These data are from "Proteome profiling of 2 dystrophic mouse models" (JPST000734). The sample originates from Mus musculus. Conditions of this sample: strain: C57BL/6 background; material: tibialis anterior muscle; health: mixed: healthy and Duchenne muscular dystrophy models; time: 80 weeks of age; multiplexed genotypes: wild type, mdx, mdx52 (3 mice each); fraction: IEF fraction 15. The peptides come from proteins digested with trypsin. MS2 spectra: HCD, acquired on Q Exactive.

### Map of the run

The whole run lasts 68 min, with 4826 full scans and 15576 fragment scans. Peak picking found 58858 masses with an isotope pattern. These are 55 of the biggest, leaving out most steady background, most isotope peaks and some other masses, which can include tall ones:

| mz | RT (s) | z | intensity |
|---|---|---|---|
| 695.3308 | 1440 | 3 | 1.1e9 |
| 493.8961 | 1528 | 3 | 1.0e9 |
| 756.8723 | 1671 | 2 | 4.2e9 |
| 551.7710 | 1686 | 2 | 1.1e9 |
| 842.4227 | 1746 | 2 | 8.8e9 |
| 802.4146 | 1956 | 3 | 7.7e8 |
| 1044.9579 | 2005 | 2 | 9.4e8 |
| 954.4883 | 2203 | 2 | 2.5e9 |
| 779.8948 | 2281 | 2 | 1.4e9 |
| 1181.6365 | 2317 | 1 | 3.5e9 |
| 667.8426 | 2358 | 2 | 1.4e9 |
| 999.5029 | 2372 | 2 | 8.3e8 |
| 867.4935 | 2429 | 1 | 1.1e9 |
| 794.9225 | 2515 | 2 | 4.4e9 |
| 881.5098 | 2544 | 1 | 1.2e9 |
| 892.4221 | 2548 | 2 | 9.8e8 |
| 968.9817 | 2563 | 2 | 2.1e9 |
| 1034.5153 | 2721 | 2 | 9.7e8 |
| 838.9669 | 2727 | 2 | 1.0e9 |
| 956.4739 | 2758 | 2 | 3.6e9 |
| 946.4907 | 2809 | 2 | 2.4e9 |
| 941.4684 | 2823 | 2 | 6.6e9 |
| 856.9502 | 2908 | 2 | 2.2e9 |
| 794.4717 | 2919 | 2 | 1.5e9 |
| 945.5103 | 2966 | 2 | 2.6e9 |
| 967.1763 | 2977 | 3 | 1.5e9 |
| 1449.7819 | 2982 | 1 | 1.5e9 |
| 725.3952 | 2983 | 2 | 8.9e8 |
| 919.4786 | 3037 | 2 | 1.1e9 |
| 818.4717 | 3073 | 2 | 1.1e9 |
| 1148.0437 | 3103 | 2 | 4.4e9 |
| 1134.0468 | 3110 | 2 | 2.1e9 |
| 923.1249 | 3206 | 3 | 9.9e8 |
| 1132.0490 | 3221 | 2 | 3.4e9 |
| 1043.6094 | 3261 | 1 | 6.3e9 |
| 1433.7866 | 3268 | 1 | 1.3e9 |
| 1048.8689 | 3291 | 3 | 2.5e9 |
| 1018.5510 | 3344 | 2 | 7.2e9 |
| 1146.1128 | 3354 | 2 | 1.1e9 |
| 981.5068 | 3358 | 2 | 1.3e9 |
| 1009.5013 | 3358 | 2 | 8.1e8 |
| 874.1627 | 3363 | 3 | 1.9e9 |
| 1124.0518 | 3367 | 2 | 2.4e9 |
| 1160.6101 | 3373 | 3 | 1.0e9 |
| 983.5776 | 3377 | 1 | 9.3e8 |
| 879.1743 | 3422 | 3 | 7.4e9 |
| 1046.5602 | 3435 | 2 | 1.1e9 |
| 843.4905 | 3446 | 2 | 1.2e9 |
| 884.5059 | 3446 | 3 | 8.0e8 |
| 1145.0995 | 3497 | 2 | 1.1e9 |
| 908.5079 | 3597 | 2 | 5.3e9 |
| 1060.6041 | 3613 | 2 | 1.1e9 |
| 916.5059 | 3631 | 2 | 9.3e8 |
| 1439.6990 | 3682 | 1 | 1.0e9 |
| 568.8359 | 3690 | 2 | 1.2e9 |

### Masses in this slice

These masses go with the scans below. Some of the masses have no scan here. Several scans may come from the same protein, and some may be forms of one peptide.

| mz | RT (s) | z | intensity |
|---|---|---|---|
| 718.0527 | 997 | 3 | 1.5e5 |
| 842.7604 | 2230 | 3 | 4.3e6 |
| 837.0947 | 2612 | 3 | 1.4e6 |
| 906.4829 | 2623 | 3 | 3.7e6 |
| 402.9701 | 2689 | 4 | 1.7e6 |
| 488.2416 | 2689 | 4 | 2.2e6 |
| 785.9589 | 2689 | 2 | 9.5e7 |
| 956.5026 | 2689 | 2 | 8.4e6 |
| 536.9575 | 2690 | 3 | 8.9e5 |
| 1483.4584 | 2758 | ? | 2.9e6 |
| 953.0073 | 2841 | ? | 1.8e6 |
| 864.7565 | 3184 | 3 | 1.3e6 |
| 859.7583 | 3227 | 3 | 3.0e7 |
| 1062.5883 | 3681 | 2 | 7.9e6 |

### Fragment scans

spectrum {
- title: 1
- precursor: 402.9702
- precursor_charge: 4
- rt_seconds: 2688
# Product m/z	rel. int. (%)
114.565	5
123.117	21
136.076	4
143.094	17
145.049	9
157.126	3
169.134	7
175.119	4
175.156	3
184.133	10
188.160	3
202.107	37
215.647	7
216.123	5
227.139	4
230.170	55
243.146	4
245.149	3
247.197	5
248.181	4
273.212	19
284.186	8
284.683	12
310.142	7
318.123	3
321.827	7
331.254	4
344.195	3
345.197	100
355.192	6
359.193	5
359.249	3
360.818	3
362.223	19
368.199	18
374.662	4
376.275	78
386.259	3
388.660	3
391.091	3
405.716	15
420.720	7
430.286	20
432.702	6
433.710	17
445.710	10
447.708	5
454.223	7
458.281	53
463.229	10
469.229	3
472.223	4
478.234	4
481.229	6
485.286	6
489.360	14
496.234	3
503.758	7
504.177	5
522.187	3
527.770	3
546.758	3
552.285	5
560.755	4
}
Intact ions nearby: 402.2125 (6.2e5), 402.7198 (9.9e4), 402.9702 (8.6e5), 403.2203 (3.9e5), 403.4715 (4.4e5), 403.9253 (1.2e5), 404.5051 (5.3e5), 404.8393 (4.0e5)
Assignment: (+229.16)-DIPVDSPELK(+229.16), carrying a calcium ion in place of two protons (+37.947 Da) at an undetermined site
Probability correct: 90%
Peak assignments:
m/z 230.170: tag ion
m/z 345.197: b1
m/z 359.249: y1-NH3
m/z 368.199: y4-H2O++
m/z 376.275: y1
m/z 420.720: y5++
m/z 430.286: a2
m/z 458.281: b2
m/z 469.229: y6-H2O++
m/z 478.234: y6++
m/z 489.360: y2
m/z 527.770: y7++

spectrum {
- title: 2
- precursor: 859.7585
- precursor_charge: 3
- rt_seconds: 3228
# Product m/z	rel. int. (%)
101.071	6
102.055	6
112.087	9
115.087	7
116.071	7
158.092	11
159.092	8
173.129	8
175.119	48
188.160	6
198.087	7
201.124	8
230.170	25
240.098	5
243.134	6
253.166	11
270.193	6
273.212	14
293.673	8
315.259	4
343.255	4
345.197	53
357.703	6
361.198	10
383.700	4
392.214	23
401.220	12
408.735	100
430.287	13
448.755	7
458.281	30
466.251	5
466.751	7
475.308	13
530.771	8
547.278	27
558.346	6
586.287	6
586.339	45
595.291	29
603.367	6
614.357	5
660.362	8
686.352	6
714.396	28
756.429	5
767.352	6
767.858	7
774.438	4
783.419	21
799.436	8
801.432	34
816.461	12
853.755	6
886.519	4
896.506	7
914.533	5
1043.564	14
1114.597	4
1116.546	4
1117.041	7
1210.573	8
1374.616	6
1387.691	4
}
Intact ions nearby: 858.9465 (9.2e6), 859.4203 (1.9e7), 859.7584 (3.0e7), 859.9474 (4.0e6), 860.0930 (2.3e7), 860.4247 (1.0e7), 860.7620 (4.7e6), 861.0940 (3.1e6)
Assignment: (+229.16)-DLQQSIEAASDEEDLRWWR with an M+1 precursor
Probability correct: 99%
Peak assignments:
m/z 101.071: Q immonium
m/z 102.055: E immonium
m/z 112.087: R-NH3 immonium
m/z 158.092: y1-NH3
m/z 159.092: W immonium
m/z 173.129: int. SI-CO
m/z 175.119: y1
m/z 201.124: int. SI
m/z 230.170: tag ion
m/z 243.134: int. IE
m/z 270.193: int. LR
m/z 345.197: b1
m/z 361.198: y2
m/z 408.735: y5++
m/z 430.287: a2
m/z 458.281: b2
m/z 466.251: y6++
m/z 466.751: y6++ iso1
m/z 530.771: y7++
m/z 547.278: y3
m/z 558.346: a3
m/z 586.287: y8-H2O++
m/z 586.339: b3
m/z 595.291: y8++
m/z 686.352: y4-NH3
m/z 714.396: b4
m/z 767.352: y12++
m/z 767.858: y12++ iso1
m/z 783.419: b5-H2O
m/z 799.436: y5-NH3
m/z 801.432: b5
m/z 816.461: y5
m/z 853.755: p-NH3+++
m/z 896.506: b6-H2O
m/z 1043.564: b7
m/z 1114.597: b8
m/z 1116.546: y18++
m/z 1117.041: y18++ iso1
m/z 1374.616: y10-NH3
m/z 1387.691: b11

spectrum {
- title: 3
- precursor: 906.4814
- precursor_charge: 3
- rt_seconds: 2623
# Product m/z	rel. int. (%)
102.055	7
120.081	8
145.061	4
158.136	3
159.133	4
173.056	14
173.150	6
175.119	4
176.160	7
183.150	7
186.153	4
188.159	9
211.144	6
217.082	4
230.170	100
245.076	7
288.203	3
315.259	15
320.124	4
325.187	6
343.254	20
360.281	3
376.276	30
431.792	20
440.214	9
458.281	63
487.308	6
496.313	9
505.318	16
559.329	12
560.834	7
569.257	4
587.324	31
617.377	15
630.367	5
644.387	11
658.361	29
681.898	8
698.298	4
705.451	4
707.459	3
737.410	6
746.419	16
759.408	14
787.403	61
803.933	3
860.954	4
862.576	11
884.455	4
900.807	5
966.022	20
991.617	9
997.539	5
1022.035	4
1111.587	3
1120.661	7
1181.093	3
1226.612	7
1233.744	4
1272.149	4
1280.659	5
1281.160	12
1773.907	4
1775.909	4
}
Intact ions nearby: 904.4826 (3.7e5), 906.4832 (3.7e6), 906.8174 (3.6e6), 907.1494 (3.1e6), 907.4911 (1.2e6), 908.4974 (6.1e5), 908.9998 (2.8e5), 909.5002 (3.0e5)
Assignment: (+229.16)-IDEAEPLNDEELEEK(+229.16)EK(+229.16)
Probability correct: 99%
Peak assignments:
m/z 102.055: E immonium
m/z 183.150: int. PL-CO
m/z 211.144: int. PL
m/z 217.082: int. DE-CO
m/z 230.170: tag ion
m/z 245.076: int. DE
m/z 315.259: a1
m/z 325.187: int. PLN
m/z 343.254: b1
m/z 376.276: y1
m/z 431.792: y3++
m/z 440.214: int. PLND
m/z 458.281: b2
m/z 487.308: y2-H2O
m/z 496.313: y4++
m/z 505.318: y2
m/z 559.329: a3
m/z 560.834: y5++
m/z 569.257: int. PLNDE
m/z 587.324: b3
m/z 617.377: y6++
m/z 630.367: a4
m/z 658.361: b4
m/z 681.898: y7++
m/z 698.298: int. PLNDEE
m/z 737.410: y8-H2O++
m/z 746.419: y8++
m/z 759.408: a5
m/z 787.403: b5
m/z 803.933: y9++
m/z 860.954: y10++
m/z 862.576: y3
m/z 884.455: b6
m/z 900.807: p-NH3+++
m/z 966.022: y12++
m/z 991.617: y4
m/z 997.539: b7
m/z 1022.035: y13-NH3++
m/z 1111.587: b8
m/z 1120.661: y5
m/z 1226.612: b9
m/z 1233.744: y6

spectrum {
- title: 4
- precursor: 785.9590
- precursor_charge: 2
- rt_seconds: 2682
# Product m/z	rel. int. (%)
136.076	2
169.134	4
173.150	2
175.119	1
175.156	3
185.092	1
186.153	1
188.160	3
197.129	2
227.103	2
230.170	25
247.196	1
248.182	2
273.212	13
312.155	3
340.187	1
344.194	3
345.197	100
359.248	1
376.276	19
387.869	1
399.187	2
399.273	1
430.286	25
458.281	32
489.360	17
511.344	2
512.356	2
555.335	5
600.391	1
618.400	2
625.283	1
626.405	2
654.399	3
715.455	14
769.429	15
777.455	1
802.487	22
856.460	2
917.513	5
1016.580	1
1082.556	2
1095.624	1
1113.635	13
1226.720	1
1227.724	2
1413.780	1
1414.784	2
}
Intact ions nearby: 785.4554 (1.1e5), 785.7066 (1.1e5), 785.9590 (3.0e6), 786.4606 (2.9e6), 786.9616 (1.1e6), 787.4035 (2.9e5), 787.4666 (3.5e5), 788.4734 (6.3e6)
Compared with scan 1, this peptide measures about 37.95 Da lighter. The peaks in common include that scan's b1, b2, y1 and y2.
Assignment: (+229.16)-DIPVDSPELK(+229.16)
Probability correct: 99%
Peak assignments:
m/z 169.134: int. PV-CO
m/z 185.092: int. SP
m/z 197.129: int. PV
m/z 227.103: int. PE
m/z 230.170: tag ion
m/z 312.155: int. PVD
m/z 340.187: int. PEL
m/z 345.197: b1
m/z 359.248: y1-NH3
m/z 376.276: y1
m/z 399.187: int. PVDS
m/z 430.286: a2
m/z 458.281: b2
m/z 489.360: y2
m/z 555.335: b3
m/z 600.391: y3-H2O
m/z 618.400: y3
m/z 625.283: int. PVDSPE
m/z 626.405: a4
m/z 654.399: b4
m/z 715.455: y4
m/z 769.429: b5
m/z 802.487: y5
m/z 856.460: b6
m/z 917.513: y6
m/z 1016.580: y7
m/z 1082.556: b8
m/z 1095.624: y8-H2O
m/z 1113.635: y8
m/z 1226.720: y9
m/z 1227.724: y9 iso1

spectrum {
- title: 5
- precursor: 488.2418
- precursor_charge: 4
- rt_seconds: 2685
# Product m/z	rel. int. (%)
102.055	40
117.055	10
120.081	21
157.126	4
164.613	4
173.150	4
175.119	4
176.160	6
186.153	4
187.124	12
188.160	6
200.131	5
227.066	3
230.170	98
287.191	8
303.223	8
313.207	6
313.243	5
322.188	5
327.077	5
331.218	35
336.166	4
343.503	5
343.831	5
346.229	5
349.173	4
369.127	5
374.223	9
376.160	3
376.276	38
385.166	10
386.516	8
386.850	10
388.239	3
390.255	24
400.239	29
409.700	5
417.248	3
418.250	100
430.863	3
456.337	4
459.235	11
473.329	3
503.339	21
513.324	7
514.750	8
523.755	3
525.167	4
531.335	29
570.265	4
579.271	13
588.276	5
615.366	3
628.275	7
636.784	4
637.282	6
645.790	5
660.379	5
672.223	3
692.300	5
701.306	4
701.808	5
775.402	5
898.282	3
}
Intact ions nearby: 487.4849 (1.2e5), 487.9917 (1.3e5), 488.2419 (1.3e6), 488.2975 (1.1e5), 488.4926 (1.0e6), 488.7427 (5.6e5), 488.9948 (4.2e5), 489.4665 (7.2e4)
Assignment: (+229.16)-TSLEDEEVFEQK(+229.16), carrying a calcium ion in place of two protons (+37.947 Da) at an undetermined site
Probability correct: 90%
Peak assignments:
m/z 102.055: E immonium
m/z 120.081: F immonium
m/z 230.170: tag ion
m/z 303.223: a1
m/z 331.218: b1
m/z 336.166: y3++
m/z 376.276: y1
m/z 390.255: a2
m/z 400.239: b2-H2O
m/z 409.700: y4++
m/z 418.250: b2
m/z 459.235: y5++
m/z 503.339: a3
m/z 513.324: b3-H2O
m/z 514.750: y6-H2O++
m/z 523.755: y6++
m/z 531.335: b3
m/z 579.271: y7-H2O++
m/z 588.276: y7++
m/z 636.784: y8-H2O++
m/z 637.282: y8-NH3++
m/z 645.790: y8++
m/z 660.379: b4
m/z 701.306: y9-H2O++
m/z 701.808: y9-H2O++ iso1
m/z 775.402: b5

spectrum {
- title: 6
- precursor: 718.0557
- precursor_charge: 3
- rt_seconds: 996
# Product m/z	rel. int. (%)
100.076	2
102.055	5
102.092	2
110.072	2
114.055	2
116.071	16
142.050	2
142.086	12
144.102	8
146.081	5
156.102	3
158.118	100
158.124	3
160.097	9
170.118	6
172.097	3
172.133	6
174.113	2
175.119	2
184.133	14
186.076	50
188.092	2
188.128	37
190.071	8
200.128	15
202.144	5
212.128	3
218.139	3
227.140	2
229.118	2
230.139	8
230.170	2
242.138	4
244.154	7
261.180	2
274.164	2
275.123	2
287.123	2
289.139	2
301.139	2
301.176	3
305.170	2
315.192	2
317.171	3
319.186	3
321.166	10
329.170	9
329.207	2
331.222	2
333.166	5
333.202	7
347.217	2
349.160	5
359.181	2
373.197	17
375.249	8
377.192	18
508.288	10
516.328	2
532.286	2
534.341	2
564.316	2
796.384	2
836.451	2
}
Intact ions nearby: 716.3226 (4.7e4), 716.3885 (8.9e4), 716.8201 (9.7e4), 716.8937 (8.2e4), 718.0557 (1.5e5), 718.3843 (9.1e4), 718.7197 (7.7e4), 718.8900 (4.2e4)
Assignment: none found

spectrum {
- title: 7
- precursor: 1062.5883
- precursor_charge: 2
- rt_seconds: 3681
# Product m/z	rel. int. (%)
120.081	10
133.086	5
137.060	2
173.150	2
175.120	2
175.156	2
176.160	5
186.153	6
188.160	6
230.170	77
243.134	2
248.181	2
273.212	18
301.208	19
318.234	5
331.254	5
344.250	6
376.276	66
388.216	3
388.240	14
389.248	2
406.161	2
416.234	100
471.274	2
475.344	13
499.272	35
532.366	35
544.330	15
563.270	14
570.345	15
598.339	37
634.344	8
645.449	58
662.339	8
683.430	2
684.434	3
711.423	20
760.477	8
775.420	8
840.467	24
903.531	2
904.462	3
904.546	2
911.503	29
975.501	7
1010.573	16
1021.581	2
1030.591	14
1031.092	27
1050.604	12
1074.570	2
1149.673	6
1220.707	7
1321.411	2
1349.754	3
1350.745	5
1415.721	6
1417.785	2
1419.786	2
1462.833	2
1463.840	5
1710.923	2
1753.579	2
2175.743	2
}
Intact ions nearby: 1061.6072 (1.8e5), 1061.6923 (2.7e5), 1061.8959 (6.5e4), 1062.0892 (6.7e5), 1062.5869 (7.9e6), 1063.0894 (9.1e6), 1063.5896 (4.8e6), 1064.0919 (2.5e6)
Assignment: (+229.16)-ADM(+15.99)VIEAVFE(+14.02)DLGVK(+229.16)
Probability correct: 90%
Peak assignments:
m/z 120.081: F immonium
m/z 230.170: tag ion
m/z 243.134: int. IE
m/z 273.212: a1
m/z 301.208: b1
m/z 376.276: y1
m/z 388.240: a2
m/z 406.161: int. FE(+14.02)D
m/z 416.234: b2
m/z 475.344: y2
m/z 499.272: b3-CH4SO
m/z 532.366: y3
m/z 563.270: b3
m/z 598.339: b4-CH4SO
m/z 634.344: a4
m/z 645.449: y4
m/z 662.339: b4
m/z 711.423: b5-CH4SO
m/z 760.477: y5
m/z 775.420: b5
m/z 840.467: b6-CH4SO
m/z 903.531: y6
m/z 904.462: b6
m/z 911.503: b7-CH4SO
m/z 975.501: b7
m/z 1010.573: b8-CH4SO
m/z 1030.591: p-CH4SO++
m/z 1031.092: p-CH4SO++ iso1
m/z 1050.604: y7
m/z 1074.570: b8
m/z 1149.673: y8
m/z 1220.707: y9
m/z 1349.754: y10
m/z 1415.721: b11-CH4SO
m/z 1462.833: y11

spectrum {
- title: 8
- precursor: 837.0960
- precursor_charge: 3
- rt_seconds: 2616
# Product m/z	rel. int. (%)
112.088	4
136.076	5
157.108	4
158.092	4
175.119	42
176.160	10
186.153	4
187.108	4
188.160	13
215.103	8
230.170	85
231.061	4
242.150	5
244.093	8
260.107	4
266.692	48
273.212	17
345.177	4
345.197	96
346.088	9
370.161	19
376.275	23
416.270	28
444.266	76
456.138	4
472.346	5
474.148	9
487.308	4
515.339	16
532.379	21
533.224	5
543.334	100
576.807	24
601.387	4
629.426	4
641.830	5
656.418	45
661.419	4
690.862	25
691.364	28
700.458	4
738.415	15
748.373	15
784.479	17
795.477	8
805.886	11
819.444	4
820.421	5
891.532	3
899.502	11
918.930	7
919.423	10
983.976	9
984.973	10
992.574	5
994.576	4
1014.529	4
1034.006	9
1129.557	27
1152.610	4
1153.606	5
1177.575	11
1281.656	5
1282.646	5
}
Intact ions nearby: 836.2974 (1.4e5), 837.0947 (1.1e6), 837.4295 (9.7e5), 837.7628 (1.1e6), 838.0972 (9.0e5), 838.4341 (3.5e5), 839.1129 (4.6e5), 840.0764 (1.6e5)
Assignment: (+229.16)-DVVIQDDDVEC(+57.02)TMVEK(+229.16)R
Probability correct: 99%
Peak assignments:
m/z 112.088: R-NH3 immonium
m/z 157.108: y1-H2O
m/z 158.092: y1-NH3
m/z 175.119: y1
m/z 187.108: int. DV-CO
m/z 215.103: int. DV
m/z 230.170: tag ion
m/z 231.061: int. DD
m/z 242.150: int. IQ
m/z 244.093: int. QD
m/z 266.692: y2++
m/z 345.197: b1
m/z 346.088: int. DDD
m/z 416.270: a2
m/z 444.266: b2
m/z 474.148: int. QDDD
m/z 487.308: int. EK(+229.16)
m/z 515.339: a3
m/z 532.379: y2
m/z 543.334: b3
m/z 576.807: y7++
m/z 656.418: b4
m/z 661.419: y3
m/z 690.862: y9++
m/z 691.364: y9++ iso1
m/z 748.373: y10++
m/z 784.479: b5
m/z 805.886: y11++
m/z 891.532: y5
m/z 899.502: b6
m/z 983.976: y14++
m/z 992.574: y6
m/z 1014.529: b7
m/z 1129.557: b8
m/z 1152.610: y7
m/z 1153.606: y7 iso1
m/z 1281.656: y8

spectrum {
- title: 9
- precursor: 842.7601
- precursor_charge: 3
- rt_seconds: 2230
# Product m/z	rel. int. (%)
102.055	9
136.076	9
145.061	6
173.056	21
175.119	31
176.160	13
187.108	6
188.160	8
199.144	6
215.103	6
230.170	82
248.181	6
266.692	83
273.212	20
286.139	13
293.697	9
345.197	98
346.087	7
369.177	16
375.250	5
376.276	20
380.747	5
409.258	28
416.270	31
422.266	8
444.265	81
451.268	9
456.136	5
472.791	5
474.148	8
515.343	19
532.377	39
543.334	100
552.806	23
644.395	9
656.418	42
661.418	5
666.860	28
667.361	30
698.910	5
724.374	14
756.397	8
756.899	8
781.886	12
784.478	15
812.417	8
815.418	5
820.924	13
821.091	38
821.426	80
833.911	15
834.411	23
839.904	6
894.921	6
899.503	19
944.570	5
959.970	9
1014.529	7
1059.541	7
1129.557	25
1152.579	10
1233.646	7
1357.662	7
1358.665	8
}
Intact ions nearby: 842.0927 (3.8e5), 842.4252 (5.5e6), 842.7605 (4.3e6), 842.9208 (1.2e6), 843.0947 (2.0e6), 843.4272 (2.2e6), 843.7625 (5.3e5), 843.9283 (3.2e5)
Assignment: (+229.16)-DVVIQDDDVEC(+57.02)TM(+15.99)VEK(+229.16)R with an M+1 precursor
Probability correct: 99%
Peak assignments:
m/z 102.055: E immonium
m/z 175.119: y1
m/z 187.108: int. DV-CO
m/z 199.144: int. VV
m/z 215.103: int. DV
m/z 230.170: tag ion
m/z 266.692: y2++
m/z 345.197: b1
m/z 346.087: int. DDD
m/z 380.747: y4++
m/z 416.270: a2
m/z 444.265: b2
m/z 474.148: int. QDDD
m/z 515.343: a3
m/z 532.377: y2
m/z 543.334: b3
m/z 644.395: y3-NH3
m/z 656.418: b4
m/z 661.418: y3
m/z 784.478: b5
m/z 821.091: p-CH4SO+++
m/z 821.426: p-CH4SO+++ iso1
m/z 899.503: b6
m/z 944.570: y6-CH4SO
m/z 1014.529: b7
m/z 1129.557: b8
m/z 1233.646: y8-CH4SO
m/z 1357.662: b10
m/z 1358.665: b10 iso1

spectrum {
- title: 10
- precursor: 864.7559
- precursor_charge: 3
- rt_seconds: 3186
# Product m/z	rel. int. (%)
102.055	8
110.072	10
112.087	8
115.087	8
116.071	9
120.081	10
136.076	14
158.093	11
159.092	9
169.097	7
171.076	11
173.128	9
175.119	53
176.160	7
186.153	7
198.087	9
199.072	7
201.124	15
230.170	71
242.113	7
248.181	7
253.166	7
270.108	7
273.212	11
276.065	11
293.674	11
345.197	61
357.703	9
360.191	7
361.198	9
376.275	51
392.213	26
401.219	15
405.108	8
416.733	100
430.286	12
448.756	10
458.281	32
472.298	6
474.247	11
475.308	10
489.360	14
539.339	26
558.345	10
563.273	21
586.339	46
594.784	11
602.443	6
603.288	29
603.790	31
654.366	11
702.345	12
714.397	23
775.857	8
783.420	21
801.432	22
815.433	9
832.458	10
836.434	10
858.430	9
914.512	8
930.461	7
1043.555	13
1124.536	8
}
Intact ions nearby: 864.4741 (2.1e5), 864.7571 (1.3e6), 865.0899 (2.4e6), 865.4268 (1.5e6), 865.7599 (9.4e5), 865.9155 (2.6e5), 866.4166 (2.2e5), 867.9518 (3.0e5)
Assignment: (+229.16)-DLQQSIEAASDEEDLRW(+15.99)WR
Probability correct: 80%
Runners-up: (+229.16)-DLQQSIEAASDEEDLRWW(+15.99)R - 10%
Peak assignments for the first candidate:
m/z 102.055: E immonium
m/z 112.087: R-NH3 immonium
m/z 158.093: y1-NH3
m/z 159.092: W immonium
m/z 173.128: int. SI-CO
m/z 175.119: y1
m/z 201.124: int. SI
m/z 230.170: tag ion
m/z 345.197: b1
m/z 360.191: y4++
m/z 361.198: y2
m/z 416.733: y5++
m/z 430.286: a2
m/z 458.281: b2
m/z 474.247: y6++
m/z 558.345: a3
m/z 563.273: y3
m/z 586.339: b3
m/z 603.288: y8++
m/z 603.790: y8++ iso1
m/z 702.345: y4-NH3
m/z 714.397: b4
m/z 783.420: b5-H2O
m/z 801.432: b5
m/z 815.433: y5-NH3
m/z 832.458: y5
m/z 914.512: b6
m/z 930.461: y6-NH3
m/z 1043.555: b7
m/z 1124.536: y18++

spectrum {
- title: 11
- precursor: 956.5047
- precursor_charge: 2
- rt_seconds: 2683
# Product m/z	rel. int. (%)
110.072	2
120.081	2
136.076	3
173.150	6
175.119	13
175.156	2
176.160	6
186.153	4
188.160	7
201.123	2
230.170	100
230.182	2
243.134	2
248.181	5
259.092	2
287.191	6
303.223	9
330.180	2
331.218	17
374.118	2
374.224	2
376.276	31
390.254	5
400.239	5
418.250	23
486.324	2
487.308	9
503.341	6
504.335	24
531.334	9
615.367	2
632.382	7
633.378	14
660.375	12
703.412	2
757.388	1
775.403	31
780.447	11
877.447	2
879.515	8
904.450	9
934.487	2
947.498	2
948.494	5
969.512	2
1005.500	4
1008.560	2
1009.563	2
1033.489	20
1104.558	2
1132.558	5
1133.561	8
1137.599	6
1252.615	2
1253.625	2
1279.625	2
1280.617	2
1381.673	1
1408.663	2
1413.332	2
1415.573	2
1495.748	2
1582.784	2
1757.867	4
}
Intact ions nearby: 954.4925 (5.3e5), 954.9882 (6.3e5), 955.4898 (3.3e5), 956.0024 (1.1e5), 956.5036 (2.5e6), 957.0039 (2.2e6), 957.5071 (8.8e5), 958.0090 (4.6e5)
Relative to scan 5, the neutral mass is about 37.94 Da lighter. The peaks in common include that scan's b1, b2, b3, b4, b5 and y1.
Assignment: (+229.16)-TSLEDEEVFEQK(+229.16)
Probability correct: 99%
Peak assignments:
m/z 120.081: F immonium
m/z 201.123: int. SL
m/z 230.170: tag ion
m/z 243.134: int. LE
m/z 259.092: int. EE
m/z 303.223: a1
m/z 331.218: b1
m/z 374.118: int. EDE
m/z 376.276: y1
m/z 390.254: a2
m/z 400.239: b2-H2O
m/z 418.250: b2
m/z 486.324: y2-H2O
m/z 487.308: y2-NH3
m/z 503.341: a3
m/z 504.335: y2
m/z 531.334: b3
m/z 615.367: y3-H2O
m/z 632.382: a4
m/z 633.378: y3
m/z 660.375: b4
m/z 757.388: b5-H2O
m/z 775.403: b5
m/z 780.447: y4
m/z 879.515: y5
m/z 904.450: b6
m/z 947.498: p-H2O++
m/z 1005.500: a7
m/z 1008.560: y6
m/z 1009.563: y6 iso1
m/z 1033.489: b7
m/z 1104.558: a8
m/z 1132.558: b8
m/z 1137.599: y7
m/z 1252.615: y8
m/z 1253.625: y8 iso1
m/z 1279.625: b9
m/z 1280.617: b9 iso1
m/z 1381.673: y9
m/z 1408.663: b10

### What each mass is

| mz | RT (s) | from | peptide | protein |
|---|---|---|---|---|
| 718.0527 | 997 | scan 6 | not assigned | - |
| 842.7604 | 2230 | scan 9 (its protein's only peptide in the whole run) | (+229.16)-DVVIQDDDVEC(+57.02)TM(+15.99)VEK(+229.16)R with an M+1 precursor | Prkca (or a close relative) (rests on one peptide) |
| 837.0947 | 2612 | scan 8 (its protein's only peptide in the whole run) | (+229.16)-DVVIQDDDVEC(+57.02)TMVEK(+229.16)R | Prkca (or a close relative) (rests on one peptide) |
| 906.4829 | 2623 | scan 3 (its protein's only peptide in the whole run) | (+229.16)-IDEAEPLNDEELEEK(+229.16)EK(+229.16) | Smarca5 (rests on one peptide) |
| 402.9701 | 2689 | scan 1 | (+229.16)-DIPVDSPELK(+229.16), carrying a calcium ion in place of two protons (+37.947 Da) at an undetermined site | Kng1 |
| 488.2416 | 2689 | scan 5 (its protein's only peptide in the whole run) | (+229.16)-TSLEDEEVFEQK(+229.16), carrying a calcium ion in place of two protons (+37.947 Da) at an undetermined site | Trmu (rests on one peptide) |
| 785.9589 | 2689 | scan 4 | (+229.16)-DIPVDSPELK(+229.16) | Kng1 |
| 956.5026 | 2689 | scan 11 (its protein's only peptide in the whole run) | (+229.16)-TSLEDEEVFEQK(+229.16) | Trmu (rests on one peptide) |
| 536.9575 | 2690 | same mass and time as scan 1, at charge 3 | (+229.16)-DIPVDSPELK(+229.16), carrying a calcium ion in place of two protons (+37.947 Da) at an undetermined site | Kng1 |
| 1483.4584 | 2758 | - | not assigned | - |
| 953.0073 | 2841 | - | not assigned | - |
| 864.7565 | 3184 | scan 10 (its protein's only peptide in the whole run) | (+229.16)-DLQQSIEAASDEEDLRW(+15.99)WR (site uncertain) | Pacsin3 (rests on one peptide) |
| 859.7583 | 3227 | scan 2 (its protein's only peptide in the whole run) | (+229.16)-DLQQSIEAASDEEDLRWWR with an M+1 precursor | Pacsin3 (rests on one peptide) |
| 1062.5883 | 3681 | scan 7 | (+229.16)-ADM(+15.99)VIEAVFE(+14.02)DLGVK(+229.16) | Hadha |